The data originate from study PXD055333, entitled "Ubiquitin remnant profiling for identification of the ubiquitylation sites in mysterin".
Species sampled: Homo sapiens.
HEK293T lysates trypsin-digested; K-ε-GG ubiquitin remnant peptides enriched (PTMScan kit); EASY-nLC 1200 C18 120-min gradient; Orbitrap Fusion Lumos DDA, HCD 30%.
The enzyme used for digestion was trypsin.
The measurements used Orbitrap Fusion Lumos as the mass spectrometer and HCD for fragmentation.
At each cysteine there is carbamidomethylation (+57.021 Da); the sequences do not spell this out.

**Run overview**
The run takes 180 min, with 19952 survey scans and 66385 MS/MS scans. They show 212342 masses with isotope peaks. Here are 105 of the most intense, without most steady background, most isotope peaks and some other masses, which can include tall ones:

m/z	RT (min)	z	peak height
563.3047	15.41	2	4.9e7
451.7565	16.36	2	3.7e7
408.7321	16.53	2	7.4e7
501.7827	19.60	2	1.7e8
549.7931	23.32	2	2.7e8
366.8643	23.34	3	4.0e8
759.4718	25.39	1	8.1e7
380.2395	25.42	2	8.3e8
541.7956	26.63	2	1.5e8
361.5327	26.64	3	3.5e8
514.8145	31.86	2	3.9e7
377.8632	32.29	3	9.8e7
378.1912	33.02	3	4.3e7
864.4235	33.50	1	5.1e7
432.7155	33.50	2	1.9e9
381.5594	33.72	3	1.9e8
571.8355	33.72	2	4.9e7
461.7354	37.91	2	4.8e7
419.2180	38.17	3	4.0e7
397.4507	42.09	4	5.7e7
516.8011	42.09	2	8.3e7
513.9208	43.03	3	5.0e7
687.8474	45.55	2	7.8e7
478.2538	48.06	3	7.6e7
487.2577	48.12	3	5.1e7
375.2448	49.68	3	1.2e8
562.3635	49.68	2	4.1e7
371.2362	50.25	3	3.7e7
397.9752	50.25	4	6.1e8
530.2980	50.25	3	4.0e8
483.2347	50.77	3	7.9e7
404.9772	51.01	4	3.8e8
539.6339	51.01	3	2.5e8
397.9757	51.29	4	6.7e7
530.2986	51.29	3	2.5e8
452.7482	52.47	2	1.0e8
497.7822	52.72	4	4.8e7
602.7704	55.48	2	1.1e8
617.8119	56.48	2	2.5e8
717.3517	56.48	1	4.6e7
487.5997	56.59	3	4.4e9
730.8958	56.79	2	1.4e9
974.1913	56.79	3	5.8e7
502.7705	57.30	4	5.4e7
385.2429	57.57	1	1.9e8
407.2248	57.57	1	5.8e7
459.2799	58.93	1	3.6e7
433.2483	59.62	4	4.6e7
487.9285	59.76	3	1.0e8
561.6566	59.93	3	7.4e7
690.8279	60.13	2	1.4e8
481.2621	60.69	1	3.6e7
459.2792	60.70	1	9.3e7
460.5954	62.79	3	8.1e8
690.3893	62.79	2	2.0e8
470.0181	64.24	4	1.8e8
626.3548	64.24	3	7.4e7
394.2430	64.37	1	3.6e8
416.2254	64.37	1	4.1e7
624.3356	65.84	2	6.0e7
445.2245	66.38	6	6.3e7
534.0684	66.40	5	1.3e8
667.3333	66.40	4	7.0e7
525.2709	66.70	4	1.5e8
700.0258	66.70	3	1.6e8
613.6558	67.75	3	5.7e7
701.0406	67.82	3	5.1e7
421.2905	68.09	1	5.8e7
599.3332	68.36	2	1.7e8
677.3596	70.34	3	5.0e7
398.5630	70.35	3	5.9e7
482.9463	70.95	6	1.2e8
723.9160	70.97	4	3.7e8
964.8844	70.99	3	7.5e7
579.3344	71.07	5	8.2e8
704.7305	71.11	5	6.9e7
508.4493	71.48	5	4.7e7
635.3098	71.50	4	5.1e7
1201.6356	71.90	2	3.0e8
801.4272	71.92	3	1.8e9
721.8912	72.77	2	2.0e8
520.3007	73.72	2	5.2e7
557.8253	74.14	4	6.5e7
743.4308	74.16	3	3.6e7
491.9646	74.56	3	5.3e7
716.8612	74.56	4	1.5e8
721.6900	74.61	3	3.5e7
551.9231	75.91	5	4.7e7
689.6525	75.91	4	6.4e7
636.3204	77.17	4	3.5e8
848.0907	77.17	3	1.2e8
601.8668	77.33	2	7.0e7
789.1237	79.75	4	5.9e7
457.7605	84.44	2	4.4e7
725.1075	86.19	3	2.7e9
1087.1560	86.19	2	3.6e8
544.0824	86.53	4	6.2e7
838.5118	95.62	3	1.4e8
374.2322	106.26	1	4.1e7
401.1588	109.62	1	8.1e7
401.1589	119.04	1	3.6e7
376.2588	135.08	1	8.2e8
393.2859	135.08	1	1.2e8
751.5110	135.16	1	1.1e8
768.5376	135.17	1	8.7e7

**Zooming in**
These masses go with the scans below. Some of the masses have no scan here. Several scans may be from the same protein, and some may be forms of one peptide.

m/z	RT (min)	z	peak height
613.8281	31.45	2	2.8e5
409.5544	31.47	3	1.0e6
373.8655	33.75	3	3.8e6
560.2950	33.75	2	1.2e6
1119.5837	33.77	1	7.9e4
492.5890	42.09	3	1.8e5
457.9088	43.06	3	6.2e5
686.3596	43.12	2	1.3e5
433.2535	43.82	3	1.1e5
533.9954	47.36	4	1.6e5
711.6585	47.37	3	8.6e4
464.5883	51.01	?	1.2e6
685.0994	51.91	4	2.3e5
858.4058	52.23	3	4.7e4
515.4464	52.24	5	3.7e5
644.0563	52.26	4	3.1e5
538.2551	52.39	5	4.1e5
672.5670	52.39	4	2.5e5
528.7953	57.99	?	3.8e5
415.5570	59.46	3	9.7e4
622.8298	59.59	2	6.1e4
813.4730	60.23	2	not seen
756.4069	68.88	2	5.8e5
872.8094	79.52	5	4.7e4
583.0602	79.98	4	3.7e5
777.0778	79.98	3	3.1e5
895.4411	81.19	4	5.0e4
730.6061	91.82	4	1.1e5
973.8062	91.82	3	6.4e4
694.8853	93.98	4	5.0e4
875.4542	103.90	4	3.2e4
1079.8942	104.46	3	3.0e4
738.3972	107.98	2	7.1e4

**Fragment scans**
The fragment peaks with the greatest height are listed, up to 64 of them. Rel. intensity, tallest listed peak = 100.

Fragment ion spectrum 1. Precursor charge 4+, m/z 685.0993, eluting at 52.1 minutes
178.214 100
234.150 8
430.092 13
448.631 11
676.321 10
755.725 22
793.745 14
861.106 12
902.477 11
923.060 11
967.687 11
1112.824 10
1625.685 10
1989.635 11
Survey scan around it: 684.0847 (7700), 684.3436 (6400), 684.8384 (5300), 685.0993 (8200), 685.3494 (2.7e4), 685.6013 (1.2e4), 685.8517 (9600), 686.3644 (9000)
Identified fragments: nothing assigned
Candidates, best first: unknown

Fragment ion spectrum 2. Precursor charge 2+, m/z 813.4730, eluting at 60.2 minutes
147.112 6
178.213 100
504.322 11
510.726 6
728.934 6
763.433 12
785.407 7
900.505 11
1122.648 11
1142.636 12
Identified fragments: y1 +K = 147.112 | y4 +PFL = 504.322 | y7 +SAT = 763.433 | y8 +H = 900.505 | y9 +K[+114.0429] = 1142.636 | b10 = 1122.648
Candidates, best first:
- GLVTLK[+114.0429]HSATPFLK - 90%
Source protein: Asparagine synthetase [glutamine-hydrolyzing] (ASNS, P08243)

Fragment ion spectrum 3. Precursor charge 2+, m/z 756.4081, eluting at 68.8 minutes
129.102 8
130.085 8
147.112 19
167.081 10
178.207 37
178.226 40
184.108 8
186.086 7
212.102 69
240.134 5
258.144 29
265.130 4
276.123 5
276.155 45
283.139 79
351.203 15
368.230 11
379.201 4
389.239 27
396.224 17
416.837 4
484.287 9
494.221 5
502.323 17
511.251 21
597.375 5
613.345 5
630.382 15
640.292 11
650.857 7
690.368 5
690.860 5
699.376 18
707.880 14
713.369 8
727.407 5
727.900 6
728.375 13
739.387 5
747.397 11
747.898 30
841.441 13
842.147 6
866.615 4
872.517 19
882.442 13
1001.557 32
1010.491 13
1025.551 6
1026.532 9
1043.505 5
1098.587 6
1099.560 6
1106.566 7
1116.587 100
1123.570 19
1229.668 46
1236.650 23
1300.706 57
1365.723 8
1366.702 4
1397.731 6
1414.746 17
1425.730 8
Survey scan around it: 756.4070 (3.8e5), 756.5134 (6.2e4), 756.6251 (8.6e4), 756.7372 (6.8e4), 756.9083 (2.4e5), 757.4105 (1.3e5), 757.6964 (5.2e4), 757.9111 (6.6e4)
Identified fragments: y1 +K = 147.112 | y2 +E = 276.155 | y3 +I = 389.239 | y4 +L = 502.323 | y5 +Q = 630.382 | y6 +K[+114.0429] = 872.517 | y7 +E = 1001.557 | y8 +D = 1116.587 | y9 +L = 1229.668 | y10 +A = 1300.706 | y10 2+ = 650.857 | y11 +N = 1414.746 | y11 2+ = 707.880 | b2 +PN = 212.102 | b3 +A = 283.139 | b4 +L = 396.224 | b5 +D = 511.251 | b6 +E = 640.292 | b8 +K[+114.0429]Q = 1010.491 | b9 +L = 1123.570 | b10 +I = 1236.650 | y1-H2O = 129.102 | y1-NH3 = 130.085 | y2-H2O = 258.144 | y8-H2O = 1098.587 | y8-NH3 = 1099.560 | y11-NH3 = 1397.731 | b3-H2O = 265.130 | b4-NH3 = 379.201 | b5-NH3 = 494.221 | a2 = 184.108 | a4 = 368.230 | precursor-H2O 2+ = 747.397 | precursor-NH3 2+ = 747.898 | internal NA = 186.086 | internal K[+114.0429]QL = 484.287
Candidates, best first:
- PNALDEK[+114.0429]QLIEK - 99%
Source protein: ADP-ribosylation factor-like protein 8B (ARL8B, Q9NVJ2)

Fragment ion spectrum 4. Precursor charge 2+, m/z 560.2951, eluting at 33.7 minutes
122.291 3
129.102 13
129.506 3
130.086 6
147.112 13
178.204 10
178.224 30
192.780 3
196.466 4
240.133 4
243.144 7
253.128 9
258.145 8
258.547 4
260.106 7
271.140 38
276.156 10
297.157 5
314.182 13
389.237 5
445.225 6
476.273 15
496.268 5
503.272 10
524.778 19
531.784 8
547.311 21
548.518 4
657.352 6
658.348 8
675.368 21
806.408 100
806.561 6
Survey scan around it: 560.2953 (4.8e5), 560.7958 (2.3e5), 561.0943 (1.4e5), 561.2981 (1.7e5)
Identified fragments: y1 +K = 147.112 | y2 +E = 276.156 | y3 +I = 389.237 | y4 +S = 476.273 | y5 +A = 547.311 | y6 +Q = 675.368 | y7 +M = 806.408 | y8 2+ +K[+114.0429] = 524.778 | b2 +AK[+114.0429] = 314.182 | b3 +M = 445.225 | y1-H2O = 129.102 | y1-NH3 = 130.086 | y2-H2O = 258.145 | y6-H2O = 657.352 | y6-NH3 = 658.348 | b2-NH3 = 297.157 | internal MQ = 260.106
Candidates, best first:
- AK[+114.0429]MQASIEK - 99%
Source protein: Nucleophosmin (NPM1, P06748)

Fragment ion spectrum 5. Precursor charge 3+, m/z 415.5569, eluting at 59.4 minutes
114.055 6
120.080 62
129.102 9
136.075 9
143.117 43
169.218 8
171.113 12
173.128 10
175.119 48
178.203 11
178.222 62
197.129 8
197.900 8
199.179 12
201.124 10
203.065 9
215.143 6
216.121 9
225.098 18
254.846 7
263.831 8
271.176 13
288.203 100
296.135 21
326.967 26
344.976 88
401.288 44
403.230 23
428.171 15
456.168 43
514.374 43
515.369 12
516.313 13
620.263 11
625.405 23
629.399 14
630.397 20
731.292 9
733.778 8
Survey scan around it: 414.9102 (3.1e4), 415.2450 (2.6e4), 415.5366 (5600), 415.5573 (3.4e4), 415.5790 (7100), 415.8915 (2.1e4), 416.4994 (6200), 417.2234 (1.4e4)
Identified fragments: y1 +R = 175.119 | y2 +L = 288.203 | y3 +I = 401.288 | y4 +I = 514.374 | b2 +SH = 225.098 | b3 +A = 296.135 | b4 +C = 456.168 | b6 +FQ = 731.292 | y2-NH3 = 271.176 | y5-NH3 = 625.405 | a4 = 428.171 | Imm-F = 120.080
Candidates, best first:
- SHACFQIILR - 99%
Source protein: Kinesin-like protein KIF2C (KIF2C, Q99661)

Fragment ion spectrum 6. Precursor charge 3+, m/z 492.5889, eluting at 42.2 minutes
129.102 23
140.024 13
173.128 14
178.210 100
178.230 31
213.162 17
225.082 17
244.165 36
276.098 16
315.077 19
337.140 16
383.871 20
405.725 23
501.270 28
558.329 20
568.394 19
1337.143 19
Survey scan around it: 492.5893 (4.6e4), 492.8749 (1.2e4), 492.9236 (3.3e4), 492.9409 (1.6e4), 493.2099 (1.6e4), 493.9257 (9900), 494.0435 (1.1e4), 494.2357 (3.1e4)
Identified fragments: y2 +PK = 244.165 | y6 = 558.329 | b2 +M[+15.9949]Q = 276.098 | y1-H2O = 129.102
Candidates, best first:
- M[+15.9949]QASIEK[+114.0429]GGSLPK - 90%
Source protein: Nucleophosmin (NPM1, P06748)

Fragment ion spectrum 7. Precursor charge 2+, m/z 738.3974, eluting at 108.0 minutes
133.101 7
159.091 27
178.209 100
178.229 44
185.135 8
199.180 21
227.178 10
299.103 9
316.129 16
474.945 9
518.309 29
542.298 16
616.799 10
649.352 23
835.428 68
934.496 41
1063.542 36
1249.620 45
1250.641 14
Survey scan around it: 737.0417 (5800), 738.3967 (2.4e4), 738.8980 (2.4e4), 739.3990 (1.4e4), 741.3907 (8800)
Identified fragments: y4 = 518.309 | y5 +M = 649.352 | y6 +W = 835.428 | y7 +V = 934.496 | y8 +E = 1063.542 | y9 +W = 1249.620 | b2 +LI = 227.178 | b4 +WE = 542.298 | y9-NH3 2+ = 616.799 | a2 = 199.180 | internal WE = 316.129 | Imm-W = 159.091
Candidates, best first:
- LIWEVWMPFVR - 99%
Source protein: Tuftelin-interacting protein 11 (TFIP11, Q9UBB9)

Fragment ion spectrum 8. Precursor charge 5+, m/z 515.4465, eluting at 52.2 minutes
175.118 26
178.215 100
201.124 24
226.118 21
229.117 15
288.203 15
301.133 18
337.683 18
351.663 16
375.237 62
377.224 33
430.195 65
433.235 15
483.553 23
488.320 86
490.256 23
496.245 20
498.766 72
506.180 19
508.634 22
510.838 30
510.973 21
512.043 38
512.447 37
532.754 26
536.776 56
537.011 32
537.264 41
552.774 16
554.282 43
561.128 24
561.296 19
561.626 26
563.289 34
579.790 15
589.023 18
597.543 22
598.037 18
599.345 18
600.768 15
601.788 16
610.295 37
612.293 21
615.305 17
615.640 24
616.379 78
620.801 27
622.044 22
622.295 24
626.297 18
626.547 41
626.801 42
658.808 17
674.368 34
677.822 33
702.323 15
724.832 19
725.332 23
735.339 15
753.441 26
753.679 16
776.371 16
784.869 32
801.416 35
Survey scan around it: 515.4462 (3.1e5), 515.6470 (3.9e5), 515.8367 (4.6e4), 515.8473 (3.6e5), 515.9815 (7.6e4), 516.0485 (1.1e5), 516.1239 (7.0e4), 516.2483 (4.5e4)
Identified fragments: y1 +R = 175.118 | y2 +L = 288.203 | y3 +S = 375.237 | y4 +L = 488.320 | y5 +Q = 616.379 | y6 +H = 753.441 | y6 2+ = 377.224 | y8 2+ +NE = 498.766 | y9 2+ +E = 563.289 | y10 2+ +D = 620.801 | y11 2+ +N = 677.822 | y12 2+ +D = 735.339 | y13 2+ +V = 784.869 | y15 3+ +FK = 615.305 | y18 3+ +DYH = 753.679 | b4 = 430.195 | b9 2+ = 552.774 | b10 2+ +D = 610.295 | b12 2+ +ND = 724.832 | b12 3+ = 483.553 | y5-NH3 = 599.345 | y7-NH3 2+ = 433.235 | y8-NH3 2+ = 490.256 | y9-H2O 2+ = 554.282 | y10-NH3 2+ = 612.293 | y13-NH3 2+ = 776.371 | b10-NH3 2+ = 601.788 | b11-NH3 2+ = 658.808 | precursor-NH3 5+ = 512.043 | internal LS = 201.124 | internal YH = 301.133 | y15 3+ iso1 = 615.640 | b12 2+ iso1 = 725.332
Candidates, best first:
- ADKDYHFKVDNDENEHQLSLR - 99%
Source protein: Nucleophosmin (NPM1, P06748)

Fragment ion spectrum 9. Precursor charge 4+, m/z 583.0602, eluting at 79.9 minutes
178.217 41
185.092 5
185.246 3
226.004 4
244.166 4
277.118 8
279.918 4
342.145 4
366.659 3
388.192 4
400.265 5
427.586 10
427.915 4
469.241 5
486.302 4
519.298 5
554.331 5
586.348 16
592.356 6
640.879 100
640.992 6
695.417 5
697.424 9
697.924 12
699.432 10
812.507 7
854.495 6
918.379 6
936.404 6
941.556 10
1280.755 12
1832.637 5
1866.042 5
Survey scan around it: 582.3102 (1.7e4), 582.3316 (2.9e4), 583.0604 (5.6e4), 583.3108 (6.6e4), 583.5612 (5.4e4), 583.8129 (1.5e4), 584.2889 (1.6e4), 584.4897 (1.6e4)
Identified fragments: y2 +PK = 244.166 | y3 +R = 400.265 | y4 +W = 586.348 | y5 +L = 699.432 | y6 +I = 812.507 | y7 +E = 941.556 | y8 2+ +K[+114.0429] = 592.356 | y9 +P = 1280.755 | y9 2+ = 640.879 | y9 3+ = 427.586 | y10 2+ +I = 697.424 | y13 2+ +SNL = 854.495 | b8 = 936.404 | b8-H2O = 918.379 | internal FE = 277.118 | internal PK[+114.0429]E = 469.241 | y10 2+ iso1 = 697.924
Candidates, best first:
- ETFEDSNLIPK[+114.0429]EILWRPK - 99%
Source protein: Asparagine synthetase [glutamine-hydrolyzing] (ASNS, P08243)

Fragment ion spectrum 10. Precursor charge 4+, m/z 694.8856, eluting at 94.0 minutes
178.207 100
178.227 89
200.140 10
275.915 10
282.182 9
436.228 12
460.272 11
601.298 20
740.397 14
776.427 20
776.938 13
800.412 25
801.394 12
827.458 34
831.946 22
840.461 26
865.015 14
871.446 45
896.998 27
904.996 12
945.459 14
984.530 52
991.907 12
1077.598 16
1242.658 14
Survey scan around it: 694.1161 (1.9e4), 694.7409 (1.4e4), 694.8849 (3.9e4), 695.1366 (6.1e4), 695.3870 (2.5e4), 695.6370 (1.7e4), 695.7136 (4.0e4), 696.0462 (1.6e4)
Identified fragments: nothing assigned
Candidates, best first: no confident match

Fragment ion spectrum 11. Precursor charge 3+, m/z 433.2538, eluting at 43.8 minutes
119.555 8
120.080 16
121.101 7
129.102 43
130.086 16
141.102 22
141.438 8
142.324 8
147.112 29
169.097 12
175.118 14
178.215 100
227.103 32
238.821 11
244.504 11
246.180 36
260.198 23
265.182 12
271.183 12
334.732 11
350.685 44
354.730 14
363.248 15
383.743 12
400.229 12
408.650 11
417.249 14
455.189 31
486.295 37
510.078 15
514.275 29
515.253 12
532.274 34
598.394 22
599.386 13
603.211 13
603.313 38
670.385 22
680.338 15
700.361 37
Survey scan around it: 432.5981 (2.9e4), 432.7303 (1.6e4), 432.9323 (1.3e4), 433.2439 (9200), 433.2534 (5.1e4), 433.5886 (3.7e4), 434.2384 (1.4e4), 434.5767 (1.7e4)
Identified fragments: nothing assigned
Candidates, best first: unknown

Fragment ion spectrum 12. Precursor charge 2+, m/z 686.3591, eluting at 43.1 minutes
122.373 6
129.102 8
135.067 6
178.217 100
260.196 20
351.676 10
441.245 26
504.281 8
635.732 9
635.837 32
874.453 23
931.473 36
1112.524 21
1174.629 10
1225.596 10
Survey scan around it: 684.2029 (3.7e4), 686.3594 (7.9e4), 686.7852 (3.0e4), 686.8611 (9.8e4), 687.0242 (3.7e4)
Identified fragments: y2 +IK = 260.196 | y8 = 874.453 | y9 +G = 931.473 | y11 2+ +PK[+114.0429] = 635.837 | b3 +TPK[+114.0429] = 441.245 | b10 = 1112.524 | b11 +I = 1225.596 | y1-H2O = 129.102
Candidates, best first:
- TPK[+114.0429]GPSSVEDIK - 90%
Source protein: Nucleophosmin (NPM1, P06748)

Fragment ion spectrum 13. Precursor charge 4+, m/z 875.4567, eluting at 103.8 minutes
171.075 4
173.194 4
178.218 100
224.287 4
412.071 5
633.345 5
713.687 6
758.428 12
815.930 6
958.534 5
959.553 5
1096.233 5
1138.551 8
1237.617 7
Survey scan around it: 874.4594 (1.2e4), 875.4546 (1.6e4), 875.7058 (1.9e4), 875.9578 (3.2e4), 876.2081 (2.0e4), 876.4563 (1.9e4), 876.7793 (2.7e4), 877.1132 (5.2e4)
Identified fragments: y5 = 758.428 | y7 +TV = 958.534 | y13 2+ = 815.930 | b6 = 633.345 | b10 = 1138.551 | b11 +V = 1237.617
Candidates, best first:
- DVPLHALYDNVEK[+114.0429]LFPGFEIETVK[+114.0429]NNLR - 40%
- something else - 60%
Source protein: Asparagine synthetase [glutamine-hydrolyzing] (ASNS, P08243), if the peptide is right

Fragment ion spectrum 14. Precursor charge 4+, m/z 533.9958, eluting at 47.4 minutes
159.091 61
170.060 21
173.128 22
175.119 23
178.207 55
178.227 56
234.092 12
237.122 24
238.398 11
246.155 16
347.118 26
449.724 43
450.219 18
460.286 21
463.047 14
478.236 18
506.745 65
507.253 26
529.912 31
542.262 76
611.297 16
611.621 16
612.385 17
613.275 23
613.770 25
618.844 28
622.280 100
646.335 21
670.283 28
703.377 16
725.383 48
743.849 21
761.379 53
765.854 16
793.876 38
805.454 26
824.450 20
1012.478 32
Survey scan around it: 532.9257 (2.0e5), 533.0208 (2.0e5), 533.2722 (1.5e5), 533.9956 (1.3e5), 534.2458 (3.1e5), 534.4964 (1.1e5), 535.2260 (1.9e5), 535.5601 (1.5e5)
Identified fragments: y1 +R = 175.119 | y2 +A = 246.155 | y4 +TL = 460.286 | y7 +DDA = 761.379 | y8 2+ +H = 449.724 | y9 2+ +G = 478.236 | y10 +G = 1012.478 | y10 2+ = 506.745 | y11 2+ +A = 542.262 | y12 2+ +C = 622.280 | y14 2+ +TK[+114.0429] = 793.876 | b2 +WC = 347.118 | y12-H2O 2+ = 613.275 | y12-NH3 2+ = 613.770 | Imm-W = 159.091
Candidates, best first:
- WCTVTK[+114.0429]CAGGHDDATLAR - 99%
Source protein: DNA ligase 3 (LIG3, P49916)

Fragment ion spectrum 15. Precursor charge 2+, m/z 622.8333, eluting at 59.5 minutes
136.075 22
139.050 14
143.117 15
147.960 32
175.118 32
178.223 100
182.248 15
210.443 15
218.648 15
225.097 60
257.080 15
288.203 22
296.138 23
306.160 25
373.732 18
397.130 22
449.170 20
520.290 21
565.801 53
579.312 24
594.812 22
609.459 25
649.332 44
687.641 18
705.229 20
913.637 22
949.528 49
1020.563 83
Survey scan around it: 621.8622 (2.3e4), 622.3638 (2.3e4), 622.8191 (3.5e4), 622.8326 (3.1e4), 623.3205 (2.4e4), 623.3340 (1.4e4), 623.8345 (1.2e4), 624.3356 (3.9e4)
The same neutral mass as scan 5, in a different charge state and at about the same time. The peaks in common include that scan's b2, b3, y1 and y2.
Identified fragments: y1 +R = 175.118 | y2 +L = 288.203 | y7 = 949.528 | y8 +A = 1020.563 | y9 2+ +H = 579.312 | b2 +SH = 225.097 | b3 +A = 296.138
Candidates, best first:
- SHACFQIILR - 99%
Source protein: Kinesin-like protein KIF2C (KIF2C, Q99661)

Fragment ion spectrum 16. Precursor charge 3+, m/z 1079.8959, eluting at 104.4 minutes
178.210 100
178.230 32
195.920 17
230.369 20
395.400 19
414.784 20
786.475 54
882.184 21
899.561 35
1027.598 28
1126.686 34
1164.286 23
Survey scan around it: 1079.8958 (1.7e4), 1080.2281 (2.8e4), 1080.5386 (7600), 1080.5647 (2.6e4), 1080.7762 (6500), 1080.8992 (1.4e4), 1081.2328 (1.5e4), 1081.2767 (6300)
Identified fragments: y8 = 786.475 | y9 +L = 899.561 | y10 +Q = 1027.598 | y11 +V = 1126.686
Candidates, best first:
- AFSDPFVEAEK[+114.0429]SNLAYDIVQLPTGLTGIK - 60%
- something else - 40%
Source protein: Heat shock 70 kDa protein 4 (HSPA4, P34932), if the peptide is right

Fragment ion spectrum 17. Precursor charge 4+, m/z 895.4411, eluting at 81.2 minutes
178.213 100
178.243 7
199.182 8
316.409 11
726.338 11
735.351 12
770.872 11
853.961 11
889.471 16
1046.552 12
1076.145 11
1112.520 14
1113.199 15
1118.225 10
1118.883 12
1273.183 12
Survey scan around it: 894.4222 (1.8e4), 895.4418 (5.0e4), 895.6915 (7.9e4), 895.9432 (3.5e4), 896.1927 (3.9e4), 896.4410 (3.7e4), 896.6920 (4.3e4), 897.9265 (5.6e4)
Identified fragments: y8 = 1046.552 | b12 2+ = 735.351 | b13 2+ +A = 770.872 | b12-H2O 2+ = 726.338 | a2 = 199.182
Candidates, best first:
- ILQEYVEHQVDDAMMANAAQKFPFNTPK[+114.0429]TK - 50%
- ILQEYVEHQVDDAMMANAAQKFPFNTPKTK[+114.0429] - 5%
- something else - 45%
Source protein: Asparagine synthetase [glutamine-hydrolyzing] (ASNS, P08243), if the peptide is right

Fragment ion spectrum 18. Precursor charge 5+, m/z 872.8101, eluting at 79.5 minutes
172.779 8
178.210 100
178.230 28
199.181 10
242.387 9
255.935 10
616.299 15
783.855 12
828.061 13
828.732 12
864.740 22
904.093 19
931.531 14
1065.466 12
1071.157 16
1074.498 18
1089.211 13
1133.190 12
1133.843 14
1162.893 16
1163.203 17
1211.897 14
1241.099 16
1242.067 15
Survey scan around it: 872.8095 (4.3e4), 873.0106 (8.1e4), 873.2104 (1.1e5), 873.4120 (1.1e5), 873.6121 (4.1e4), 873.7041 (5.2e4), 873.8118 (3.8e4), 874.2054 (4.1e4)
Identified fragments: y17 2+ = 1074.498 | y20 2+ +GYI = 1241.099 | y22 3+ +TQ = 904.093 | y27 3+ = 1071.157 | y29 3+ +GE = 1133.190 | b6 = 616.299
Candidates, best first:
- NTDSVVIFSGEGSDELTQGYIYFHKAPSPEK[+114.0429]AEEESER - 35%
- NTDSVVIFSGEGSDELTQGYIYFHK[+114.0429]APSPEKAEEESER - 25%
- something else - 40%
Source protein: Asparagine synthetase [glutamine-hydrolyzing] (ASNS, P08243), if the peptide is right

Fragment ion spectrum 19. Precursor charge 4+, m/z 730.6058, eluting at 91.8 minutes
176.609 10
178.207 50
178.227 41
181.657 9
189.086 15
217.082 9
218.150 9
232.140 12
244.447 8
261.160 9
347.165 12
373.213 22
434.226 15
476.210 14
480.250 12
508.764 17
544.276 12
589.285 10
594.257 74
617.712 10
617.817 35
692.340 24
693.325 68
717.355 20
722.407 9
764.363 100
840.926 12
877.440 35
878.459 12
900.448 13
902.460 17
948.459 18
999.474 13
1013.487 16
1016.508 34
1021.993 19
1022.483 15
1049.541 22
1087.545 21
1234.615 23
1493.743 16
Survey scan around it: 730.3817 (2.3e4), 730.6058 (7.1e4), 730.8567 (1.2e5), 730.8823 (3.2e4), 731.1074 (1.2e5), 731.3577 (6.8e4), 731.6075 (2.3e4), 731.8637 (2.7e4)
Identified fragments: y2 +AK = 218.150 | y4 +SE = 434.226 | y5 +C = 594.257 | y6 +V = 693.325 | y6 2+ = 347.165 | y7 +A = 764.363 | y8 +L = 877.440 | b2 +DT = 217.082 | b6 = 692.340 | b8 +PL = 902.460 | b9 +F = 1049.541 | b12 +K[+114.0429]AM = 1493.743 | b16 2+ = 948.459 | b17 2+ +F = 1021.993 | b17-NH3 2+ = 1013.487 | b21-H2O 2+ = 1234.615 | a2 = 189.086 | internal LF = 261.160
Candidates, best first:
- DTYGVRPLFK[+114.0429]AMTEDGFLAVCSEAK - 99%
Source protein: Asparagine synthetase [glutamine-hydrolyzing] (ASNS, P08243)

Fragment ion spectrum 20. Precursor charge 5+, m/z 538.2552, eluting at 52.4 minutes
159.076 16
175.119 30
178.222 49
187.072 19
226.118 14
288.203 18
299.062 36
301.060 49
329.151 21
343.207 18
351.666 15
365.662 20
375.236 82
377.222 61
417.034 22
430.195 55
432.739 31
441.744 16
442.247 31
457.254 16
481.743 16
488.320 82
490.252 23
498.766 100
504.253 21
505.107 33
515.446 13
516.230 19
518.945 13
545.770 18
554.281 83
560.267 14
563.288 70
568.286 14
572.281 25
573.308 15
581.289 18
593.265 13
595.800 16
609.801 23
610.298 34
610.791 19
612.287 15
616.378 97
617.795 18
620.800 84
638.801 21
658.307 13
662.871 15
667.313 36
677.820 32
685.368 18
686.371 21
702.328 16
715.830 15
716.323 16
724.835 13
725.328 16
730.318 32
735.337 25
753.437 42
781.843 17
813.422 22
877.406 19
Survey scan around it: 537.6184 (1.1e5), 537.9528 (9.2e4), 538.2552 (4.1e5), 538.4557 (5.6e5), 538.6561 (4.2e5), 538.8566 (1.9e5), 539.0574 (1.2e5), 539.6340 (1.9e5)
Compared with scan 8, this peptide measures about 114.04 Da heavier. The peaks in common include that scan's y5, y6, y6 2+, y8 2+, y9 2+, y10 2+, y11 2+ and y12 2+. Shifted by that mass, divided by the ion's charge: scan 8's b9 2+ to 609.801, b10 2+ to 667.313, b12 2+ to 781.843.
Identified fragments: y1 +R = 175.119 | y2 +L = 288.203 | y3 +S = 375.236 | y4 +L = 488.320 | y5 +Q = 616.378 | y6 +H = 753.437 | y6 2+ = 377.222 | y7 2+ +E = 441.744 | y8 2+ +N = 498.766 | y9 2+ +E = 563.288 | y10 2+ +D = 620.800 | y11 2+ +N = 677.820 | y12 2+ +D = 735.337 | b2 +AD = 187.072 | b4 +KD = 430.195 | b6 +YH = 730.318 | b6 2+ = 365.662 | b8 2+ +FK[+114.0429] = 560.267 | b9 2+ +V = 609.801 | b10 2+ +D = 667.313 | b12 2+ +ND = 781.843 | y7-H2O 2+ = 432.739 | y8-NH3 2+ = 490.252 | y9-H2O 2+ = 554.281 | y10-NH3 2+ = 612.287 | b10-H2O 2+ = 658.307 | a2 = 159.076 | b9 2+ iso1 = 610.298
Candidates, best first:
- ADKDYHFK[+114.0429]VDNDENEHQLSLR - 98%
Source protein: Nucleophosmin (NPM1, P06748)

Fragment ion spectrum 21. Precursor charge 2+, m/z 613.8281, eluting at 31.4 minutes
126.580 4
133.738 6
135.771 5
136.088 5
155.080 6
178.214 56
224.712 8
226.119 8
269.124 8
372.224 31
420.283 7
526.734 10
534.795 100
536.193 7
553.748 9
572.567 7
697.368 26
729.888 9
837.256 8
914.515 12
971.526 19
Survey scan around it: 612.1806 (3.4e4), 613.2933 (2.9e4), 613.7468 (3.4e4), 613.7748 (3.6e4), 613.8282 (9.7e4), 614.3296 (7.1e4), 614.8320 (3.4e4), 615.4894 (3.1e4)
Identified fragments: y3 +PQK = 372.224 | y8 = 914.515 | y9 +G = 971.526 | y10 2+ +P = 534.795 | internal PG = 155.080 | internal PQ = 226.119 | internal PGGG = 269.124
Candidates, best first:
- SAPGGGSK[+114.0429]VPQK - 90%
Source protein: Nucleophosmin (NPM1, P06748)

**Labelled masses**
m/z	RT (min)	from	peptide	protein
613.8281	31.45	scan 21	SAPGGGSK[+114.0429]VPQK	NPM1
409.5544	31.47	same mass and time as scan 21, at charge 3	SAPGGGSK[+114.0429]VPQK	NPM1
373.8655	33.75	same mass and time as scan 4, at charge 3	AK[+114.0429]MQASIEK	NPM1
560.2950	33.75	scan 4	AK[+114.0429]MQASIEK	NPM1
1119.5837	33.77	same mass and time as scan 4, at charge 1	AK[+114.0429]MQASIEK	NPM1
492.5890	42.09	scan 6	M[+15.9949]QASIEK[+114.0429]GGSLPK	NPM1
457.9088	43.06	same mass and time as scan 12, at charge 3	TPK[+114.0429]GPSSVEDIK	NPM1
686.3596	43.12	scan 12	TPK[+114.0429]GPSSVEDIK	NPM1
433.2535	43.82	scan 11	unknown	-
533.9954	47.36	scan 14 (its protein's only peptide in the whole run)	WCTVTK[+114.0429]CAGGHDDATLAR	LIG3 (rests on one peptide)
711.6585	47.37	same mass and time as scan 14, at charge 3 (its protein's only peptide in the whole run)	WCTVTK[+114.0429]CAGGHDDATLAR	LIG3 (rests on one peptide)
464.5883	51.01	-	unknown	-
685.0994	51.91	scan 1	unknown	-
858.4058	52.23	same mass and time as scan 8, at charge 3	ADKDYHFKVDNDENEHQLSLR	NPM1
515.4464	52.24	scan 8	ADKDYHFKVDNDENEHQLSLR	NPM1
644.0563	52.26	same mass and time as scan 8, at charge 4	ADKDYHFKVDNDENEHQLSLR	NPM1
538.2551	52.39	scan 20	ADKDYHFK[+114.0429]VDNDENEHQLSLR	NPM1
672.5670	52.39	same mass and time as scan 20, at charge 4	ADKDYHFK[+114.0429]VDNDENEHQLSLR	NPM1
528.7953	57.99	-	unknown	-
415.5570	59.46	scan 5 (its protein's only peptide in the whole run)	SHACFQIILR	KIF2C (rests on one peptide)
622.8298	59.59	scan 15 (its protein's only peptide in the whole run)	SHACFQIILR	KIF2C (rests on one peptide)
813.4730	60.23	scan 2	GLVTLK[+114.0429]HSATPFLK	ASNS
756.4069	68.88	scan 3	PNALDEK[+114.0429]QLIEK	ARL8B
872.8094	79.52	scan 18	NTDSVVIFSGEGSDELTQGYIYFHKAPSPEK[+114.0429]AEEESER (only a guess)	ASNS, if the peptide is right
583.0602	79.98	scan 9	ETFEDSNLIPK[+114.0429]EILWRPK	ASNS
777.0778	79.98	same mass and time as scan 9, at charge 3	ETFEDSNLIPK[+114.0429]EILWRPK	ASNS
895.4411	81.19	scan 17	ILQEYVEHQVDDAMMANAAQKFPFNTPK[+114.0429]TK (uncertain)	ASNS, if the peptide is right
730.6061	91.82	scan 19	DTYGVRPLFK[+114.0429]AMTEDGFLAVCSEAK	ASNS
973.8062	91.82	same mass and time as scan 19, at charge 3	DTYGVRPLFK[+114.0429]AMTEDGFLAVCSEAK	ASNS
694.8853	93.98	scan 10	unknown	-
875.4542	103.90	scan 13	DVPLHALYDNVEK[+114.0429]LFPGFEIETVK[+114.0429]NNLR (only a guess)	ASNS, if the peptide is right
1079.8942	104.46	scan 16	AFSDPFVEAEK[+114.0429]SNLAYDIVQLPTGLTGIK (uncertain)	HSPA4, if the peptide is right
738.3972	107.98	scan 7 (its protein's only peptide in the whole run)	LIWEVWMPFVR	TFIP11 (rests on one peptide)

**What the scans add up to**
- Scans 2, 9 and 19: 3 peptides of Asparagine synthetase [glutamine-hydrolyzing] (ASNS, P08243). These scans cover residues 138-176 and 450-467 of its 561 residues. Scans 13, 17 and 18 may belong here too.
- Scans 4, 6, 8, 12, 20 and 21: 5 peptides of Nucleophosmin (NPM1, P06748). These scans cover residues 25-45, 143-154 and 237-263 of its 294 residues.